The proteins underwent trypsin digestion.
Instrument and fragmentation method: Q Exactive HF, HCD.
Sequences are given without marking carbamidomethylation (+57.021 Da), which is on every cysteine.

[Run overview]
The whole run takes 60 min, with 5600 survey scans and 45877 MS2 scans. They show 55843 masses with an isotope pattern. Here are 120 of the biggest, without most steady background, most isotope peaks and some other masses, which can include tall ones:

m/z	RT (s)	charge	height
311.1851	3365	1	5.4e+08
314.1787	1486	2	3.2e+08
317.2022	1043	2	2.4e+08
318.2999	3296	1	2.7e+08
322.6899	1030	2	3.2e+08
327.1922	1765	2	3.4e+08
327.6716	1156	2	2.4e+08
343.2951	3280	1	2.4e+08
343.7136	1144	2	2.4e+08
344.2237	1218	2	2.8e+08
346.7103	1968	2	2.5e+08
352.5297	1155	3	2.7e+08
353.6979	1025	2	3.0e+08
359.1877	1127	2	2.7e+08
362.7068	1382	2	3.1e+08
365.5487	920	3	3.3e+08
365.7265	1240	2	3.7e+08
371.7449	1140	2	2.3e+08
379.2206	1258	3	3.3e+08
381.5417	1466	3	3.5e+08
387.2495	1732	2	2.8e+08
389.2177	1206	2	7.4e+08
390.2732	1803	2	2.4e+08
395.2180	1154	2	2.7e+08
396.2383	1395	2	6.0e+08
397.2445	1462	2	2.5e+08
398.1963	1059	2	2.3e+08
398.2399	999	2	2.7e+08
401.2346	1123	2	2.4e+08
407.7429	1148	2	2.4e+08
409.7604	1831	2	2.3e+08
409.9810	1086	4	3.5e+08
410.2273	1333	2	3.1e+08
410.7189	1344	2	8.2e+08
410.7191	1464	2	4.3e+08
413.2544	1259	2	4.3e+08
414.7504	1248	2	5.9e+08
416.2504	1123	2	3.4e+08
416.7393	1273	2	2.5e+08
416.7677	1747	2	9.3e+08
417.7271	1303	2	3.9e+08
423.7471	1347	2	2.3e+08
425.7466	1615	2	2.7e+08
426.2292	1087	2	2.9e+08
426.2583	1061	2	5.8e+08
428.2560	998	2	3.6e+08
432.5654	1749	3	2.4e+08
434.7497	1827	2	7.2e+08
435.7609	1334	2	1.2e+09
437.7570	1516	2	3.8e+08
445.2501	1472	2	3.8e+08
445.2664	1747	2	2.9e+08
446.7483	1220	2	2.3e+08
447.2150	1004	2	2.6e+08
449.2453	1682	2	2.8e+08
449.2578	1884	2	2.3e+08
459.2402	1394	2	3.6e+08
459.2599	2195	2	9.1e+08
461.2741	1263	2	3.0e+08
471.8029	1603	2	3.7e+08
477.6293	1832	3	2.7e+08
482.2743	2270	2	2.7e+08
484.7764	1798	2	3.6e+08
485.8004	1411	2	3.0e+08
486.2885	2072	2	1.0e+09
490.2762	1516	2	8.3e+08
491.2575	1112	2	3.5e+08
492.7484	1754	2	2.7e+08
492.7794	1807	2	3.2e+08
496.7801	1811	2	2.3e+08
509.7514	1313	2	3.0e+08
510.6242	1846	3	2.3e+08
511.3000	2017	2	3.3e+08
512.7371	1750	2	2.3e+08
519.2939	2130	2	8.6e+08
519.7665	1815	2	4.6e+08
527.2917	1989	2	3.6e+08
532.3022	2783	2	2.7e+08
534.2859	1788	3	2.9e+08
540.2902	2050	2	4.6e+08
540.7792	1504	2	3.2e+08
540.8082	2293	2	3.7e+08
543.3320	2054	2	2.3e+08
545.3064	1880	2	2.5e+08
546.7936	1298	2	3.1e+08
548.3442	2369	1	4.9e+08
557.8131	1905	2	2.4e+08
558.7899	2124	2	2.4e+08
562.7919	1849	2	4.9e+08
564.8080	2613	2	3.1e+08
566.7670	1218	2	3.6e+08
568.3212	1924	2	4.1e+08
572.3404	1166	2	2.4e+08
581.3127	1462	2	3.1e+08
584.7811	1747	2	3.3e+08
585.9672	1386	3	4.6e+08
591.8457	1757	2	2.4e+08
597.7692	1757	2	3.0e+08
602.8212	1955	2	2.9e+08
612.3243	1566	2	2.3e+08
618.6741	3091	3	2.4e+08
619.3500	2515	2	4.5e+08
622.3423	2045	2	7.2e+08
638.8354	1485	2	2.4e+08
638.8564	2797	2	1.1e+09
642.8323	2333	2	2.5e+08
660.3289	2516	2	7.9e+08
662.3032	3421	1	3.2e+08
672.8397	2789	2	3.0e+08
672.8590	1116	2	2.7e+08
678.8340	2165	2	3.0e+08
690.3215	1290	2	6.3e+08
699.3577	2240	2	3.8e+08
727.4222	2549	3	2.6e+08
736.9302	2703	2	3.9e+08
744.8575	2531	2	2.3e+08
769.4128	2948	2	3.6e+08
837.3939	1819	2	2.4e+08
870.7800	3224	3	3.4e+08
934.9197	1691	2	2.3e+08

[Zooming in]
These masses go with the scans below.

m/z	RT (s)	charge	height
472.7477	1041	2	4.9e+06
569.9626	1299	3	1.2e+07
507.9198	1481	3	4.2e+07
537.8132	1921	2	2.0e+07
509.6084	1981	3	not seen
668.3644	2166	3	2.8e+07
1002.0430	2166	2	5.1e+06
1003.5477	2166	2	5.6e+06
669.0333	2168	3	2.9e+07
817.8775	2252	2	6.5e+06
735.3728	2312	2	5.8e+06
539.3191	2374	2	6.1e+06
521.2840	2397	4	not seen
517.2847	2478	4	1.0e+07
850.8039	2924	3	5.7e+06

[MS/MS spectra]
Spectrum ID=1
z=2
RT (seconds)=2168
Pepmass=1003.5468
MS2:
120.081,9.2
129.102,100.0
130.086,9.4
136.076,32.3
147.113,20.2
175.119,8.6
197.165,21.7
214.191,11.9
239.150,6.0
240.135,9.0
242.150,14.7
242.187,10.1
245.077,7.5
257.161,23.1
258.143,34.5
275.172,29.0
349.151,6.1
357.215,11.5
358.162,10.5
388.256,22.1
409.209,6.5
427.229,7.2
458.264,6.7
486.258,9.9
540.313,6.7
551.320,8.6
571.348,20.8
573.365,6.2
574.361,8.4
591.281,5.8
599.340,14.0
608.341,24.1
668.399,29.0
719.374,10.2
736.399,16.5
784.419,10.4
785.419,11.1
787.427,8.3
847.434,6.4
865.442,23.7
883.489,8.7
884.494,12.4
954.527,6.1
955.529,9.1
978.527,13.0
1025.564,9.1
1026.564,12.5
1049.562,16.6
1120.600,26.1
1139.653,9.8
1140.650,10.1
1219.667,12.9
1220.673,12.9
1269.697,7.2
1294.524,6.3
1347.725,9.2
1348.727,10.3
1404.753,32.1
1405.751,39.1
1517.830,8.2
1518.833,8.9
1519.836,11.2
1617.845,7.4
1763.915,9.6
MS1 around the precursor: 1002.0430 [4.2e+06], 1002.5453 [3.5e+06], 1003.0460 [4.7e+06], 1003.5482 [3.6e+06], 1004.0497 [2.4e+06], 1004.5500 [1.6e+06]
Identified fragments: {"147.113": "y1", "275.172": "y2", "388.256": "y3", "551.320": "y4", "608.341": "y5", "736.399": "y6", "865.442": "y7", "978.527": "y8", "1049.562": "y9", "1120.600": "y10", "1219.667": "y11", "1347.725": "y13", "1404.753": "y14", "1517.830": "y15", "242.187": "b2", "357.215": "b3", "486.258": "b4", "599.340": "b5", "784.419": "b8", "883.489": "b9", "954.527": "b10", "1025.564": "b11", "129.102": "y1-H2O", "130.086": "y1-NH3", "257.161": "y2-H2O", "258.143": "y2-NH3", "719.374": "y6-NH3", "847.434": "y7-H2O", "214.191": "a2", "458.264": "a4", "571.348": "a5", "242.150": "int IQ", "245.077": "int DE", "349.151": "int QGY", "358.162": "int IDE", "136.076": "imm. Y", "785.419": "b8 iso1", "884.494": "b9 iso1", "955.529": "b10 iso1", "1026.564": "b11 iso1", "1220.673": "y11 iso1", "1348.727": "y13 iso1", "1405.751": "y14 iso1", "1518.833": "y15 iso1", "1519.836": "y15 iso2"}
Putative peptide: KIDEIGGAVAAIEQGYIQK via the M+3 peak (0.99)

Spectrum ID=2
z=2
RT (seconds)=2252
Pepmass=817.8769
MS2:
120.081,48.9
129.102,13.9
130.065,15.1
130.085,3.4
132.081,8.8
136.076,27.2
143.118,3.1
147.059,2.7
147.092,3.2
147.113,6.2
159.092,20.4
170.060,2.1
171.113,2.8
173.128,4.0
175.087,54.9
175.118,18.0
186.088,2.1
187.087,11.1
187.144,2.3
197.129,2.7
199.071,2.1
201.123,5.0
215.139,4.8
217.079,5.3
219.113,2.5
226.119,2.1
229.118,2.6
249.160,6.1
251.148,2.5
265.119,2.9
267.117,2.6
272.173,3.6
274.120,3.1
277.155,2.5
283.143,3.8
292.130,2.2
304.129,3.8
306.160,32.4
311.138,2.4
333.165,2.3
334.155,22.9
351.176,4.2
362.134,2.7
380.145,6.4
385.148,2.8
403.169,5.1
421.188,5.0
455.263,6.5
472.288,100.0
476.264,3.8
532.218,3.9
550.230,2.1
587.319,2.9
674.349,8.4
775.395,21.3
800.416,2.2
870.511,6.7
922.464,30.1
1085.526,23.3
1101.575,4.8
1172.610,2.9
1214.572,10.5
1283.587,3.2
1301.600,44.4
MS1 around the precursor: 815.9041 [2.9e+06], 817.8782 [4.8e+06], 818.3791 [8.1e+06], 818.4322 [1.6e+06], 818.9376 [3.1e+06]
Identified fragments: {"175.118": "y1", "472.288": "y4", "587.319": "y5", "674.349": "y6", "775.395": "y7", "922.464": "y8", "1085.526": "y9", "1214.572": "y10", "1301.600": "y11", "334.155": "b2", "421.188": "b3", "550.230": "b4", "455.263": "y4-NH3", "1283.587": "y11-H2O", "532.218": "b4-H2O", "306.160": "a2", "173.128": "int SL-CO", "201.123": "int SL", "274.120": "int WS", "283.143": "int YF-CO", "311.138": "int YF", "362.134": "int SEY-H2O", "380.145": "int SEY", "120.081": "imm. F", "136.076": "imm. Y", "159.092": "imm. W"}
Putative peptide: FWSEYFTSDPSLR (0.99)

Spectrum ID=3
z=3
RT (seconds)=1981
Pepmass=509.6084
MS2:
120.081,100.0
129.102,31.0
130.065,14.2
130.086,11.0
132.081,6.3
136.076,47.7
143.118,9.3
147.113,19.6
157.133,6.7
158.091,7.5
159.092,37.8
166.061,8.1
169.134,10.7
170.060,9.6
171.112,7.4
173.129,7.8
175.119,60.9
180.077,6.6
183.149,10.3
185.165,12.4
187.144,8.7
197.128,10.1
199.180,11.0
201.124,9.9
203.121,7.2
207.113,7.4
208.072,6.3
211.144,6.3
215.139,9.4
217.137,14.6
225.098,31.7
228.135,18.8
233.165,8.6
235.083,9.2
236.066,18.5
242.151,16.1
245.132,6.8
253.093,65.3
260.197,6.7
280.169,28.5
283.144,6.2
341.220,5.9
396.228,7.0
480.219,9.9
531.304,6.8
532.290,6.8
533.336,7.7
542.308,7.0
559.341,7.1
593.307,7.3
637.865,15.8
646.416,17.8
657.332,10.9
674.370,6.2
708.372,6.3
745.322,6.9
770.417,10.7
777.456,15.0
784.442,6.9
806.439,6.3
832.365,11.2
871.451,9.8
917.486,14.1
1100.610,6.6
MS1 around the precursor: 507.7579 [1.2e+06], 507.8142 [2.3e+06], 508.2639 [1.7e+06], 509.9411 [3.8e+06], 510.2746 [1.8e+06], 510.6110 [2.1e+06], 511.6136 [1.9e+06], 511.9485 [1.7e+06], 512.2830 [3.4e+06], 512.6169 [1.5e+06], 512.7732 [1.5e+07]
Identified fragments: {"175.119": "y1", "280.169": "y4^2", "637.865": "y11^2", "253.093": "b2", "480.219": "b5", "593.307": "b6", "158.091": "y1-NH3", "542.308": "y4-NH3", "657.332": "y5-NH3", "770.417": "y6-NH3", "917.486": "y7-NH3", "235.083": "b2-H2O", "225.098": "a2", "143.118": "int GL-CO", "171.112": "int GL", "228.135": "int GGL", "341.220": "int GGLI", "120.081": "imm. F"}
Putative peptide: DHGGLIFIDLRDR (0.99)

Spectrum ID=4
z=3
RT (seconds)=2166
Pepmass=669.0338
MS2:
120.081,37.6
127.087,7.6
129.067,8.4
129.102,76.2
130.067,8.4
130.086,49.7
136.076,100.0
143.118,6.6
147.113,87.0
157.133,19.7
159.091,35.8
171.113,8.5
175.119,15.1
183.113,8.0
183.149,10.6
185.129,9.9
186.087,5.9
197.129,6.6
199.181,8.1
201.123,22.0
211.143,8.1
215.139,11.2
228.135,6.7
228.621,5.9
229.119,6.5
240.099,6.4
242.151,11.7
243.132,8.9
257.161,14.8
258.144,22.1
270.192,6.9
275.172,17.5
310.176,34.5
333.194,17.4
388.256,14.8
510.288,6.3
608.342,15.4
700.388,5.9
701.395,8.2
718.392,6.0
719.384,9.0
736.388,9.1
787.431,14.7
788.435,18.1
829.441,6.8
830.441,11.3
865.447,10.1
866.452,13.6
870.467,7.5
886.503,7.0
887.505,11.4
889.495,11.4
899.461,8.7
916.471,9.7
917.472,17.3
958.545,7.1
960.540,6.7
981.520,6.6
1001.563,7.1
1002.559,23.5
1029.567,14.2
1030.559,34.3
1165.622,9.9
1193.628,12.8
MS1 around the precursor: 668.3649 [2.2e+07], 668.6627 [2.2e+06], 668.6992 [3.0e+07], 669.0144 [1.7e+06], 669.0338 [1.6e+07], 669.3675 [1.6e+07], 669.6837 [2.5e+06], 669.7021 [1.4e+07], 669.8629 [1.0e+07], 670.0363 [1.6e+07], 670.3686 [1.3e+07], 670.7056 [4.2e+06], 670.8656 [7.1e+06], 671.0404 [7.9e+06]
Identified fragments: {"147.113": "y1", "275.172": "y2", "388.256": "y3", "608.342": "y5", "865.447": "y7", "129.102": "y1-H2O", "130.086": "y1-NH3", "257.161": "y2-H2O", "258.144": "y2-NH3", "186.087": "int GGA", "228.135": "int IGG", "242.151": "int AVA", "136.076": "imm. Y", "866.452": "y7 iso1"}
Putative peptide: KIDEIGGAVAAIEQGYIQK via the M+2 peak (0.90)

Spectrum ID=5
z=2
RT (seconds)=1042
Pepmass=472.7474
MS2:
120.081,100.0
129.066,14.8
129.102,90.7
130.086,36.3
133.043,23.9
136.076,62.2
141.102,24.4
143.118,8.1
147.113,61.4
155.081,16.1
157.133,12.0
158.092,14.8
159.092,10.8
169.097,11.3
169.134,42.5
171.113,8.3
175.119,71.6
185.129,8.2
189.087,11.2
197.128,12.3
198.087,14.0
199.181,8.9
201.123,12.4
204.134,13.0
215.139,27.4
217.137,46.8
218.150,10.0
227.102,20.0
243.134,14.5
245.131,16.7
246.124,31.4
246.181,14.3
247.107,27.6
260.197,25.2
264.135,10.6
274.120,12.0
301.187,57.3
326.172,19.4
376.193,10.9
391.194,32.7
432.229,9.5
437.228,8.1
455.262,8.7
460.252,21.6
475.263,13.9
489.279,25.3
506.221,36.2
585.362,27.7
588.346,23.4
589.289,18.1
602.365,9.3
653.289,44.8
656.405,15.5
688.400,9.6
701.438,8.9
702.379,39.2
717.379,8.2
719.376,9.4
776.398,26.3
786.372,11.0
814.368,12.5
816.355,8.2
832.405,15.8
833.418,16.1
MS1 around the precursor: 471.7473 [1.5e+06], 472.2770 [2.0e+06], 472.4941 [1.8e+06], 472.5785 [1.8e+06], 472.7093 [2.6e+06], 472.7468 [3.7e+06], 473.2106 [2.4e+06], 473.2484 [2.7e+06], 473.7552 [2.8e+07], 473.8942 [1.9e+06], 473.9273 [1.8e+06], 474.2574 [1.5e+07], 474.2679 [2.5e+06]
Identified fragments: {"147.113": "y1", "260.197": "y2", "585.362": "y5", "656.405": "y6", "437.228": "y8^2", "129.066": "b2", "129.102": "y1-H2O", "130.086": "y1-NH3", "133.043": "imm. C(cam)"}
Putative peptide: AGCAPEVLK (0.90)

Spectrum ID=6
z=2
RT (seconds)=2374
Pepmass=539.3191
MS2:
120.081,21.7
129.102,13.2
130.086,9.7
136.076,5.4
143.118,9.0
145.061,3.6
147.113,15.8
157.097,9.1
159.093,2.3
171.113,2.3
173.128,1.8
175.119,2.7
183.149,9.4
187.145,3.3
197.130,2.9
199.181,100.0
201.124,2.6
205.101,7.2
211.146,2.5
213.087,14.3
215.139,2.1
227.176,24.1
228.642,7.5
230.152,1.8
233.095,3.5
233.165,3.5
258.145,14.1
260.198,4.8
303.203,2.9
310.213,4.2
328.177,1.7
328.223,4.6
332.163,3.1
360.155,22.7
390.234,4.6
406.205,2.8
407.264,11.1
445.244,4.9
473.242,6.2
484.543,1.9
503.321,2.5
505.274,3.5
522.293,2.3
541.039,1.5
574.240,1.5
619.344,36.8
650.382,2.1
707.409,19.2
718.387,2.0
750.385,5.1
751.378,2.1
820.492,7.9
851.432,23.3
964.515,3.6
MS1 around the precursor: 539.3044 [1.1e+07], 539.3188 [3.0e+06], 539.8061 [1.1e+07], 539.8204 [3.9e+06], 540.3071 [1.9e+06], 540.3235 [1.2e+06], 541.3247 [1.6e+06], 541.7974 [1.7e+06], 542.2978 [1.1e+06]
Identified fragments: {"147.113": "y1", "303.203": "y3", "390.234": "y4", "503.321": "y5", "650.382": "y6", "707.409": "y7", "820.492": "y8", "145.061": "b2", "258.145": "b3", "129.102": "y1-H2O", "130.086": "y1-NH3", "230.152": "a3", "120.081": "imm. F"}
Putative peptide: SGIIGFLSGVK (0.99)
Probable second peptide in the scan: IITMPDFLK/2 at m/z 539.30, with b2 227.176, y2 260.198, b3 328.223, y3 407.264, y4 522.293, y5 619.344, y6 750.385, y7 851.432, y8 964.515

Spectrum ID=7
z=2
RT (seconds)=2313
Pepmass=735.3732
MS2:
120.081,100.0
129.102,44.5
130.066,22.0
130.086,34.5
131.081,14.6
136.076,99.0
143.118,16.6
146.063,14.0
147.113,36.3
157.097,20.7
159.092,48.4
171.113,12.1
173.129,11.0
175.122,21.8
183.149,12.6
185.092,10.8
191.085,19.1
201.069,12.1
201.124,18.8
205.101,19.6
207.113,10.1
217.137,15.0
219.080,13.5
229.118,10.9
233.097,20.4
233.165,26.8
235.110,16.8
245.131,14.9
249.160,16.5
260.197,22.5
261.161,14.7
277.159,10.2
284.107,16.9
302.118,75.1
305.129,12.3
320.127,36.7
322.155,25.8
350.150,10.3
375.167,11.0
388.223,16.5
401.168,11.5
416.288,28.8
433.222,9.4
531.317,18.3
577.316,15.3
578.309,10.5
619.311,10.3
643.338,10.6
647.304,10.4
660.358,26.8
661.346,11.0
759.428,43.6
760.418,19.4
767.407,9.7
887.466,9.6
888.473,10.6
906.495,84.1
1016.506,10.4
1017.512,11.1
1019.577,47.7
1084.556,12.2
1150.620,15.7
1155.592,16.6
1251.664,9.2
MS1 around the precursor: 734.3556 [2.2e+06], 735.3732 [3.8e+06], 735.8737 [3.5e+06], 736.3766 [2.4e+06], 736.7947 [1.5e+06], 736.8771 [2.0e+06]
Identified fragments: {"147.113": "y1", "260.197": "y2", "416.288": "y4", "531.317": "y5", "660.358": "y6", "759.428": "y7", "906.495": "y8", "1019.577": "y9", "1150.620": "y10", "1251.664": "y11", "219.080": "b2", "320.127": "b3", "129.102": "y1-H2O", "130.086": "y1-NH3", "661.346": "y12-NH3^2", "201.069": "b2-H2O", "302.118": "b3-H2O", "191.085": "a2", "157.097": "int GV", "201.124": "int VE-CO", "205.101": "int TM-CO", "217.137": "int ML-CO", "229.118": "int VE", "233.097": "int TM", "233.165": "int LF-CO", "245.131": "int ML", "261.161": "int LF", "401.168": "int VEDG", "120.081": "imm. F"}
Putative peptide: MSTMLFVEDGVIK (0.99)

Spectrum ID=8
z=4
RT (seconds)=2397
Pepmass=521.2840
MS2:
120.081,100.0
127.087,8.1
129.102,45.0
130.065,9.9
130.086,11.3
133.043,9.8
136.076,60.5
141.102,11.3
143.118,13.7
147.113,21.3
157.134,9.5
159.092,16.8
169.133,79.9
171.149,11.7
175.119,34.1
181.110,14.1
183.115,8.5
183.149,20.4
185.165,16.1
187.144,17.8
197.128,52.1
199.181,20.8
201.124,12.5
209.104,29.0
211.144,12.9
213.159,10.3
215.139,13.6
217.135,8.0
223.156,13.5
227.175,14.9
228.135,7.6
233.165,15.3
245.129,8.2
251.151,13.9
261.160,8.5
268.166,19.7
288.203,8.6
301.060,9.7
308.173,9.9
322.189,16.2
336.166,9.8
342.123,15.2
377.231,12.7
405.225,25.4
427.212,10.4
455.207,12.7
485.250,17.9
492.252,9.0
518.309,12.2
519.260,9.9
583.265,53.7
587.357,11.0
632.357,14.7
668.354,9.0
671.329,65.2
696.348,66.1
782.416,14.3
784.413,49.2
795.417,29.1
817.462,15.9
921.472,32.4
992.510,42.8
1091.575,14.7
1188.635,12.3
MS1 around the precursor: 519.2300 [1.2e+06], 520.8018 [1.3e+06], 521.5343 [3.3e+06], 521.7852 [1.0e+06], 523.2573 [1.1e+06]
Identified fragments: {"175.119": "y1", "322.189": "y2", "485.250": "y3", "671.329": "y4", "336.166": "y4^2", "784.413": "y5", "921.472": "y6", "992.510": "y7", "1091.575": "y8", "1188.635": "y9", "342.123": "b3", "455.207": "b4", "583.265": "b5", "696.348": "b6", "795.417": "b7", "427.212": "a4", "668.354": "a6", "169.133": "int VP-CO", "181.110": "int AH-CO", "185.165": "int LV-CO", "197.128": "int VP", "209.104": "int AH", "213.159": "int LV", "223.156": "int HI-CO", "251.151": "int HI", "268.166": "int PVA", "308.173": "int GHI", "405.225": "int PVAH", "518.309": "int PVAHI", "120.081": "imm. F", "136.076": "imm. Y", "159.092": "imm. W"}
Putative peptide: M(+15.99)GHIQLVVPVAHIWYFR (0.98)

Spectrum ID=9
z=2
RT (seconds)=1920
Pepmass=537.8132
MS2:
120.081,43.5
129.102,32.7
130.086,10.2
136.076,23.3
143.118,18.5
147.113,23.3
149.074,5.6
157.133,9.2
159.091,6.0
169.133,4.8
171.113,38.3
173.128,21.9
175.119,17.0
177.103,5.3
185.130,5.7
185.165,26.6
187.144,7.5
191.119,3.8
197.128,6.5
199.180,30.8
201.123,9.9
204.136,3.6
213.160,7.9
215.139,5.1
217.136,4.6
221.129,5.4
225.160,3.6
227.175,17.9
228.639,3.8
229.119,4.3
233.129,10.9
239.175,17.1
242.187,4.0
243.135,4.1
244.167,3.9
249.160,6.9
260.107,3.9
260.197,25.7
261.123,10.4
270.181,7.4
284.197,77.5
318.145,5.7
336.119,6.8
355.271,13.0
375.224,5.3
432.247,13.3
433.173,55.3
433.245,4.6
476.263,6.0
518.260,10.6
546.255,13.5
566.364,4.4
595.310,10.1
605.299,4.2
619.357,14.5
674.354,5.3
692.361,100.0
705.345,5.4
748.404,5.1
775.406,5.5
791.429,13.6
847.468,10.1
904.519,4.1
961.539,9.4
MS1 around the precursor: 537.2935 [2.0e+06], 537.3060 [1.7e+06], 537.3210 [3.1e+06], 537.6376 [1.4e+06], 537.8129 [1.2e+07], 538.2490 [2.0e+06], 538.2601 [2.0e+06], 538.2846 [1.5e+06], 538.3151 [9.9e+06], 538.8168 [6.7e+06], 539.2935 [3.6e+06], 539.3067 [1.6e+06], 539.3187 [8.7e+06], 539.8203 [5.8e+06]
Identified fragments: {"147.113": "y1", "260.197": "y2", "375.224": "y3", "432.247": "y4", "595.310": "y5", "692.361": "y6", "791.429": "y7", "904.519": "y8", "961.539": "y9", "171.113": "b2", "284.197": "b3", "129.102": "y1-H2O", "130.086": "y1-NH3", "242.187": "y2-H2O", "674.354": "y6-H2O", "143.118": "a2", "169.133": "int VP-CO", "185.165": "int LV-CO", "197.128": "int VP", "201.123": "int DI-CO", "213.160": "int LV", "229.119": "int DI", "233.129": "int PY-CO", "261.123": "int PY", "270.181": "int GLV", "318.145": "int PYG", "336.119": "int YGD", "433.173": "int PYGD", "546.255": "int PYGDI", "136.076": "imm. Y"}
Putative peptide: LGLVPYGDIK (0.99)

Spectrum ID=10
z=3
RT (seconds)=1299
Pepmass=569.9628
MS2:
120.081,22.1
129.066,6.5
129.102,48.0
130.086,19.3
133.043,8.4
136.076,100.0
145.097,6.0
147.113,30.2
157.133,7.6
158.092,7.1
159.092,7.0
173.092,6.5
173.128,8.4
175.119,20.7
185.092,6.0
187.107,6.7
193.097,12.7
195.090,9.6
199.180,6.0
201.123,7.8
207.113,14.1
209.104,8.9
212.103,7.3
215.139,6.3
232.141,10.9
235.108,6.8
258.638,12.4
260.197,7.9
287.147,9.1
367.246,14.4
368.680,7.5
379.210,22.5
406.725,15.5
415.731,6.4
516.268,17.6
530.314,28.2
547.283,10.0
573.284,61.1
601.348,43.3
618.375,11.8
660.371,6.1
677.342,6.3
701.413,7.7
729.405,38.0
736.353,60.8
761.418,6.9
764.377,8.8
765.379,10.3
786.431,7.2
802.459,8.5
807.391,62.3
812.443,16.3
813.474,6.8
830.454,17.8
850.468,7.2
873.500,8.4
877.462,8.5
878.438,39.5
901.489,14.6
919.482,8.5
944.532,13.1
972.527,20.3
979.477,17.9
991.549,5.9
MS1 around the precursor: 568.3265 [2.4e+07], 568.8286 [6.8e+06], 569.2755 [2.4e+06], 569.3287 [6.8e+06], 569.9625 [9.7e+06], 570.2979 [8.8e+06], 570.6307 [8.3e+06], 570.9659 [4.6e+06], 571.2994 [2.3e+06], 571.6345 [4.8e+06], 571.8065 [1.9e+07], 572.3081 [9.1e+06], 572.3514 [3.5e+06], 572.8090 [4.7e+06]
Identified fragments: {"175.119": "y1", "232.141": "y2", "379.210": "y3", "516.268": "y4", "258.638": "y4^2", "287.147": "y5^2", "736.353": "y6", "368.680": "y6^2", "807.391": "y7", "979.477": "y9", "367.246": "b3", "530.314": "b4", "601.348": "b5", "729.405": "b6", "830.454": "b7", "415.731": "b7^2", "901.489": "b8", "972.527": "b9", "158.092": "y1-NH3", "812.443": "b7-H2O", "406.725": "b7-H2O^2", "701.413": "a6", "802.459": "a7", "873.500": "a8", "944.532": "a9", "145.097": "int TA-CO", "173.092": "int TA", "195.090": "int GH", "207.113": "int YA-CO", "235.108": "int YA", "120.081": "imm. F", "136.076": "imm. Y"}
Putative peptide: RPIYAQTAAYGHFGR (0.99)

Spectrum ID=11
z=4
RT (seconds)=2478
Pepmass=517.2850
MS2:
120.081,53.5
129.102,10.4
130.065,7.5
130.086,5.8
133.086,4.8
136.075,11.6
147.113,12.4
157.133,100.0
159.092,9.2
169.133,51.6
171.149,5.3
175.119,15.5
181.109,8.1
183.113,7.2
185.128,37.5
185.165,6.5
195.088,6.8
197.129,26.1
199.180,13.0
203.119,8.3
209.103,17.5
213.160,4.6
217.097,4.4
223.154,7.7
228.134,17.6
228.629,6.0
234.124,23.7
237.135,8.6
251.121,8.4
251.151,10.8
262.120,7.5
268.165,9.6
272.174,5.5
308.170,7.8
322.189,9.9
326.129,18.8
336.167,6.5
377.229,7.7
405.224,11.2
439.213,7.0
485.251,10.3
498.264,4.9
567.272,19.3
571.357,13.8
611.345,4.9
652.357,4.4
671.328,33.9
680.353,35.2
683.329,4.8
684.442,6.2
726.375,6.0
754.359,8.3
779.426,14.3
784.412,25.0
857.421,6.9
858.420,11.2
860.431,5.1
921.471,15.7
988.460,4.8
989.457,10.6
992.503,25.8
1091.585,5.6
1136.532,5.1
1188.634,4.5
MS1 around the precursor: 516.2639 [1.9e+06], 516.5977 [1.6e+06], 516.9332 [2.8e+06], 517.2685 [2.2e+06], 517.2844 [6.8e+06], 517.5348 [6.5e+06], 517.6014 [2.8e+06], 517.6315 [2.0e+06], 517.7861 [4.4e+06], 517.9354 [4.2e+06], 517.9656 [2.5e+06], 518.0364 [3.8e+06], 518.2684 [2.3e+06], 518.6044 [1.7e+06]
Compared with scan 8, the neutral mass is about 16.00 Da lighter. Recurring here: that scan's y3, y4, y4^2, y5, y6, y7, y8 and y9. Moved by the same mass: that scan's b3 to 326.129, b4 to 439.213, b5 to 567.272, b6 to 680.353, b7 to 779.426.
Identified fragments: {"175.119": "y1", "322.189": "y2", "485.251": "y3", "671.328": "y4", "336.167": "y4^2", "784.412": "y5", "921.471": "y6", "992.503": "y7", "1091.585": "y8", "1188.634": "y9", "326.129": "b3", "439.213": "b4", "567.272": "b5", "680.353": "b6", "779.426": "b7", "652.357": "a6", "268.165": "int PVA", "308.170": "int GHI", "405.224": "int PVAH", "120.081": "imm. F", "136.075": "imm. Y", "159.092": "imm. W"}
Putative peptide: MGHIQLVVPVAHIWYFR (0.99)
Probable second peptide in the scan: VHGGGFAGAILSVIPR/3 at m/z 517.63, with b2 237.135, y2 272.174, y5 571.357, b8 683.329, y6 684.442, b9 754.359

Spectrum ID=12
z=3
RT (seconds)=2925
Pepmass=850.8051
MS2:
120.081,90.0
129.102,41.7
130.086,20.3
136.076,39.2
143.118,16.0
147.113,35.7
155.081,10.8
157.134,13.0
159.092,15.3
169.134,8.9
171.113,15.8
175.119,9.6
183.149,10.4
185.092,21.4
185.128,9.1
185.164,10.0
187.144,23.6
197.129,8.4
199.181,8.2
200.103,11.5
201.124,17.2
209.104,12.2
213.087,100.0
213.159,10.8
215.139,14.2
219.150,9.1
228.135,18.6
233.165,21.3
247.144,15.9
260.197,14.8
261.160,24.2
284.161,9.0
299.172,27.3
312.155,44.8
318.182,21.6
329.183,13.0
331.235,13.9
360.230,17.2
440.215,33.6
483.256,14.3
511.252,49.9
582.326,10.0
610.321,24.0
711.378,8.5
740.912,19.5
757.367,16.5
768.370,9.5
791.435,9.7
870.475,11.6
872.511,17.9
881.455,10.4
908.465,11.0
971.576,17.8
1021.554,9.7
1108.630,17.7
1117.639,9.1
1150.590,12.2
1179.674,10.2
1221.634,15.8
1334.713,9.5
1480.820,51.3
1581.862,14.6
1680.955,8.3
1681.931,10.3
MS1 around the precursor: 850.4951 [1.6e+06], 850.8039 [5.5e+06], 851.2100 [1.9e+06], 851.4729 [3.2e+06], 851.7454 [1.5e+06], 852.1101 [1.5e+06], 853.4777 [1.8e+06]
Identified fragments: {"147.113": "y1", "260.197": "y2", "331.235": "y3", "872.511": "y8", "971.576": "y9", "1108.630": "y10", "1179.674": "y11", "1480.820": "y14", "740.912": "y14^2", "1581.862": "y15", "791.435": "y15^2", "213.087": "b2", "312.155": "b3", "440.215": "b4", "511.252": "b5", "610.321": "b6", "870.475": "b8", "129.102": "y1-H2O", "130.086": "y1-NH3", "185.092": "a2", "284.161": "a3", "483.256": "a5", "582.326": "a6", "143.118": "int AV-CO", "155.081": "int PG", "157.134": "int AL-CO", "171.113": "int AV", "185.128": "int AL", "185.164": "int IV-CO", "200.103": "int QA", "201.124": "int VT", "209.104": "int AH", "213.159": "int IV", "219.150": "int VF-CO", "228.135": "int VQ", "233.165": "int FI-CO", "247.144": "int VF", "261.160": "int FI", "299.172": "int VQA", "318.182": "int AVF", "360.230": "int VFI", "120.081": "imm. F"}
Putative peptide: PDVQAVFIVTPGFAHVDALLEAIK (0.99)

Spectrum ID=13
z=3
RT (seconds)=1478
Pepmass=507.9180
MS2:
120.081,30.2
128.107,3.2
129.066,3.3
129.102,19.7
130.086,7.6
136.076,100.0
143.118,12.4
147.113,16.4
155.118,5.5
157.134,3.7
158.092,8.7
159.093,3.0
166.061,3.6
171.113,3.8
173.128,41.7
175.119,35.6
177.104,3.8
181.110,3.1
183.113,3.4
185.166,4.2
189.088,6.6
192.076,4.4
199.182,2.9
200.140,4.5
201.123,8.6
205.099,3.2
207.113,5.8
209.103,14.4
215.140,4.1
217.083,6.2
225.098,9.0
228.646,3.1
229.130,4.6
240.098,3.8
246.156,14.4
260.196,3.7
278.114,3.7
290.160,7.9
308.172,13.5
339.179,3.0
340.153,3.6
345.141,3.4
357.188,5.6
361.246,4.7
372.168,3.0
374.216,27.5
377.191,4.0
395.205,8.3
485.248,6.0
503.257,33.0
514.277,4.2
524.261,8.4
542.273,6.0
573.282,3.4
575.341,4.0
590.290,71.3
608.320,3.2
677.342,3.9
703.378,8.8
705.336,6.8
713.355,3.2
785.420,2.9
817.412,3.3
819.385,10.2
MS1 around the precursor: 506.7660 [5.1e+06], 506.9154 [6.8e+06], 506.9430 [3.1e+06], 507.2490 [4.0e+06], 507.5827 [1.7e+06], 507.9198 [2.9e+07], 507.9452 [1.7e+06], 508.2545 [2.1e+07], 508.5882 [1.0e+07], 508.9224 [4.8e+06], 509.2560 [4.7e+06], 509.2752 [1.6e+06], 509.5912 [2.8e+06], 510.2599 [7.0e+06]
Identified fragments: {"147.113": "y1", "260.196": "y2", "361.246": "y3", "575.341": "y5", "201.123": "b2", "129.102": "y1-H2O", "130.086": "y1-NH3", "183.113": "b2-H2O", "173.128": "a2"}
Putative peptide: TVAHMGDTMVDTLK via the M+3 peak (0.75)

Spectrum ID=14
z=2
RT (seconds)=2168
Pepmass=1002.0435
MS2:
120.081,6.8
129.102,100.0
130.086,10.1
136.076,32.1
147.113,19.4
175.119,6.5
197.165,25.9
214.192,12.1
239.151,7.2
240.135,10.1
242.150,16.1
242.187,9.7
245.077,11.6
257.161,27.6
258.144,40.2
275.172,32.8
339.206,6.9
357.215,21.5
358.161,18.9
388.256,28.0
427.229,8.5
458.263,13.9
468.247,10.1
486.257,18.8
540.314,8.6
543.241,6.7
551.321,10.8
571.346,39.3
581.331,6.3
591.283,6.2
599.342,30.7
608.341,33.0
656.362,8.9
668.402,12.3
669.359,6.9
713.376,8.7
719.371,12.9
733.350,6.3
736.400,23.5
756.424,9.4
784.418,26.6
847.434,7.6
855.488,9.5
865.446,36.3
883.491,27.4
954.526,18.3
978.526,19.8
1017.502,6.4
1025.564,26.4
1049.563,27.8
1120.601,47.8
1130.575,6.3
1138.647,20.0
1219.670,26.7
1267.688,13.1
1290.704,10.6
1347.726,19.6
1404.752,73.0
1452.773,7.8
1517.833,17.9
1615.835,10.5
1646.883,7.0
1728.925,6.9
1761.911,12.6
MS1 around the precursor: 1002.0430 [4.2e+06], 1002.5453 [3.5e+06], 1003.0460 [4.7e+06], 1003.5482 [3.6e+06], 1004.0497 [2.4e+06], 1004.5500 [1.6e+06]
Identified fragments: {"147.113": "y1", "275.172": "y2", "388.256": "y3", "551.321": "y4", "608.341": "y5", "736.400": "y6", "865.446": "y7", "978.526": "y8", "1049.563": "y9", "1120.601": "y10", "1219.670": "y11", "1290.704": "y12", "1347.726": "y13", "1404.752": "y14", "1517.833": "y15", "1646.883": "y16", "1761.911": "y17", "242.187": "b2", "357.215": "b3", "486.257": "b4", "599.342": "b5", "656.362": "b6", "784.418": "b8", "883.491": "b9", "954.526": "b10", "1025.564": "b11", "1138.647": "b12", "1267.688": "b13", "1452.773": "b15", "1615.835": "b16", "1728.925": "b17", "129.102": "y1-H2O", "130.086": "y1-NH3", "257.161": "y2-H2O", "258.144": "y2-NH3", "719.371": "y6-NH3", "847.434": "y7-H2O", "339.206": "b3-H2O", "468.247": "b4-H2O", "581.331": "b5-H2O", "214.192": "a2", "458.263": "a4", "571.346": "a5", "756.424": "a8", "242.150": "int IQ", "245.077": "int DE", "358.161": "int IDE", "136.076": "imm. Y"}
Putative peptide: KIDEIGGAVAAIEQGYIQK (0.99)

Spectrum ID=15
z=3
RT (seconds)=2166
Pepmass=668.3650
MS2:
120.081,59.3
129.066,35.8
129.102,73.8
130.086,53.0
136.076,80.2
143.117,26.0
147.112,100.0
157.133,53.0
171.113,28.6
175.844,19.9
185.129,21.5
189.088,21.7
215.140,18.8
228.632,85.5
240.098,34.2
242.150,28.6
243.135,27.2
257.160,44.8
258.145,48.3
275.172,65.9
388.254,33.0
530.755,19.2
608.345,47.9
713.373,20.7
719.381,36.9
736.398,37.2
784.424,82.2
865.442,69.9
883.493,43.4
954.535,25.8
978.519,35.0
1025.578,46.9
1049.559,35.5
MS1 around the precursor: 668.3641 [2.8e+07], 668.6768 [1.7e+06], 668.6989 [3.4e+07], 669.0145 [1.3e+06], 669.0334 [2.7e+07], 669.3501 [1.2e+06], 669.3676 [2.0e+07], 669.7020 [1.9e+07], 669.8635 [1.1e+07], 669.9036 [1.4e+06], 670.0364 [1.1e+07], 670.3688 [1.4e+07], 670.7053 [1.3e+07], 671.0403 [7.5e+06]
Same neutral mass as scan 14, in a different charge state and at about the same time. The peaks in common include scan 14's y1, y2, y3, y5, y6, y7, y8 and y9.
Identified fragments: {"147.112": "y1", "275.172": "y2", "388.254": "y3", "608.345": "y5", "736.398": "y6", "865.442": "y7", "978.519": "y8", "1049.559": "y9", "713.373": "b7", "784.424": "b8", "883.493": "b9", "954.535": "b10", "1025.578": "b11", "129.102": "y1-H2O", "130.086": "y1-NH3", "257.160": "y2-H2O", "258.145": "y2-NH3", "719.381": "y6-NH3", "129.066": "int GA", "143.117": "int IG-CO", "157.133": "int AI-CO", "171.113": "int IG", "185.129": "int AI", "215.140": "int EI-CO", "242.150": "int IQ", "243.135": "int EI", "136.076": "imm. Y"}
Putative peptide: KIDEIGGAVAAIEQGYIQK (0.99)

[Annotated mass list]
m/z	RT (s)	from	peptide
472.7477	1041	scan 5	AGCAPEVLK
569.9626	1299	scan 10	RPIYAQTAAYGHFGR
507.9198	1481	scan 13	TVAHMGDTMVDTLK via the M+3 peak (uncertain)
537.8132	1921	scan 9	LGLVPYGDIK
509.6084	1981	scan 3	DHGGLIFIDLRDR
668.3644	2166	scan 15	KIDEIGGAVAAIEQGYIQK
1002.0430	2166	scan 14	KIDEIGGAVAAIEQGYIQK
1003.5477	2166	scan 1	KIDEIGGAVAAIEQGYIQK via the M+3 peak
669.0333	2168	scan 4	KIDEIGGAVAAIEQGYIQK via the M+2 peak
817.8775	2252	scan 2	FWSEYFTSDPSLR
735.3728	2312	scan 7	MSTMLFVEDGVIK
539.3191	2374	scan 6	SGIIGFLSGVK
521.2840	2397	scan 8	M(+15.99)GHIQLVVPVAHIWYFR
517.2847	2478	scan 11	MGHIQLVVPVAHIWYFR
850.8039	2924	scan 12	PDVQAVFIVTPGFAHVDALLEAIK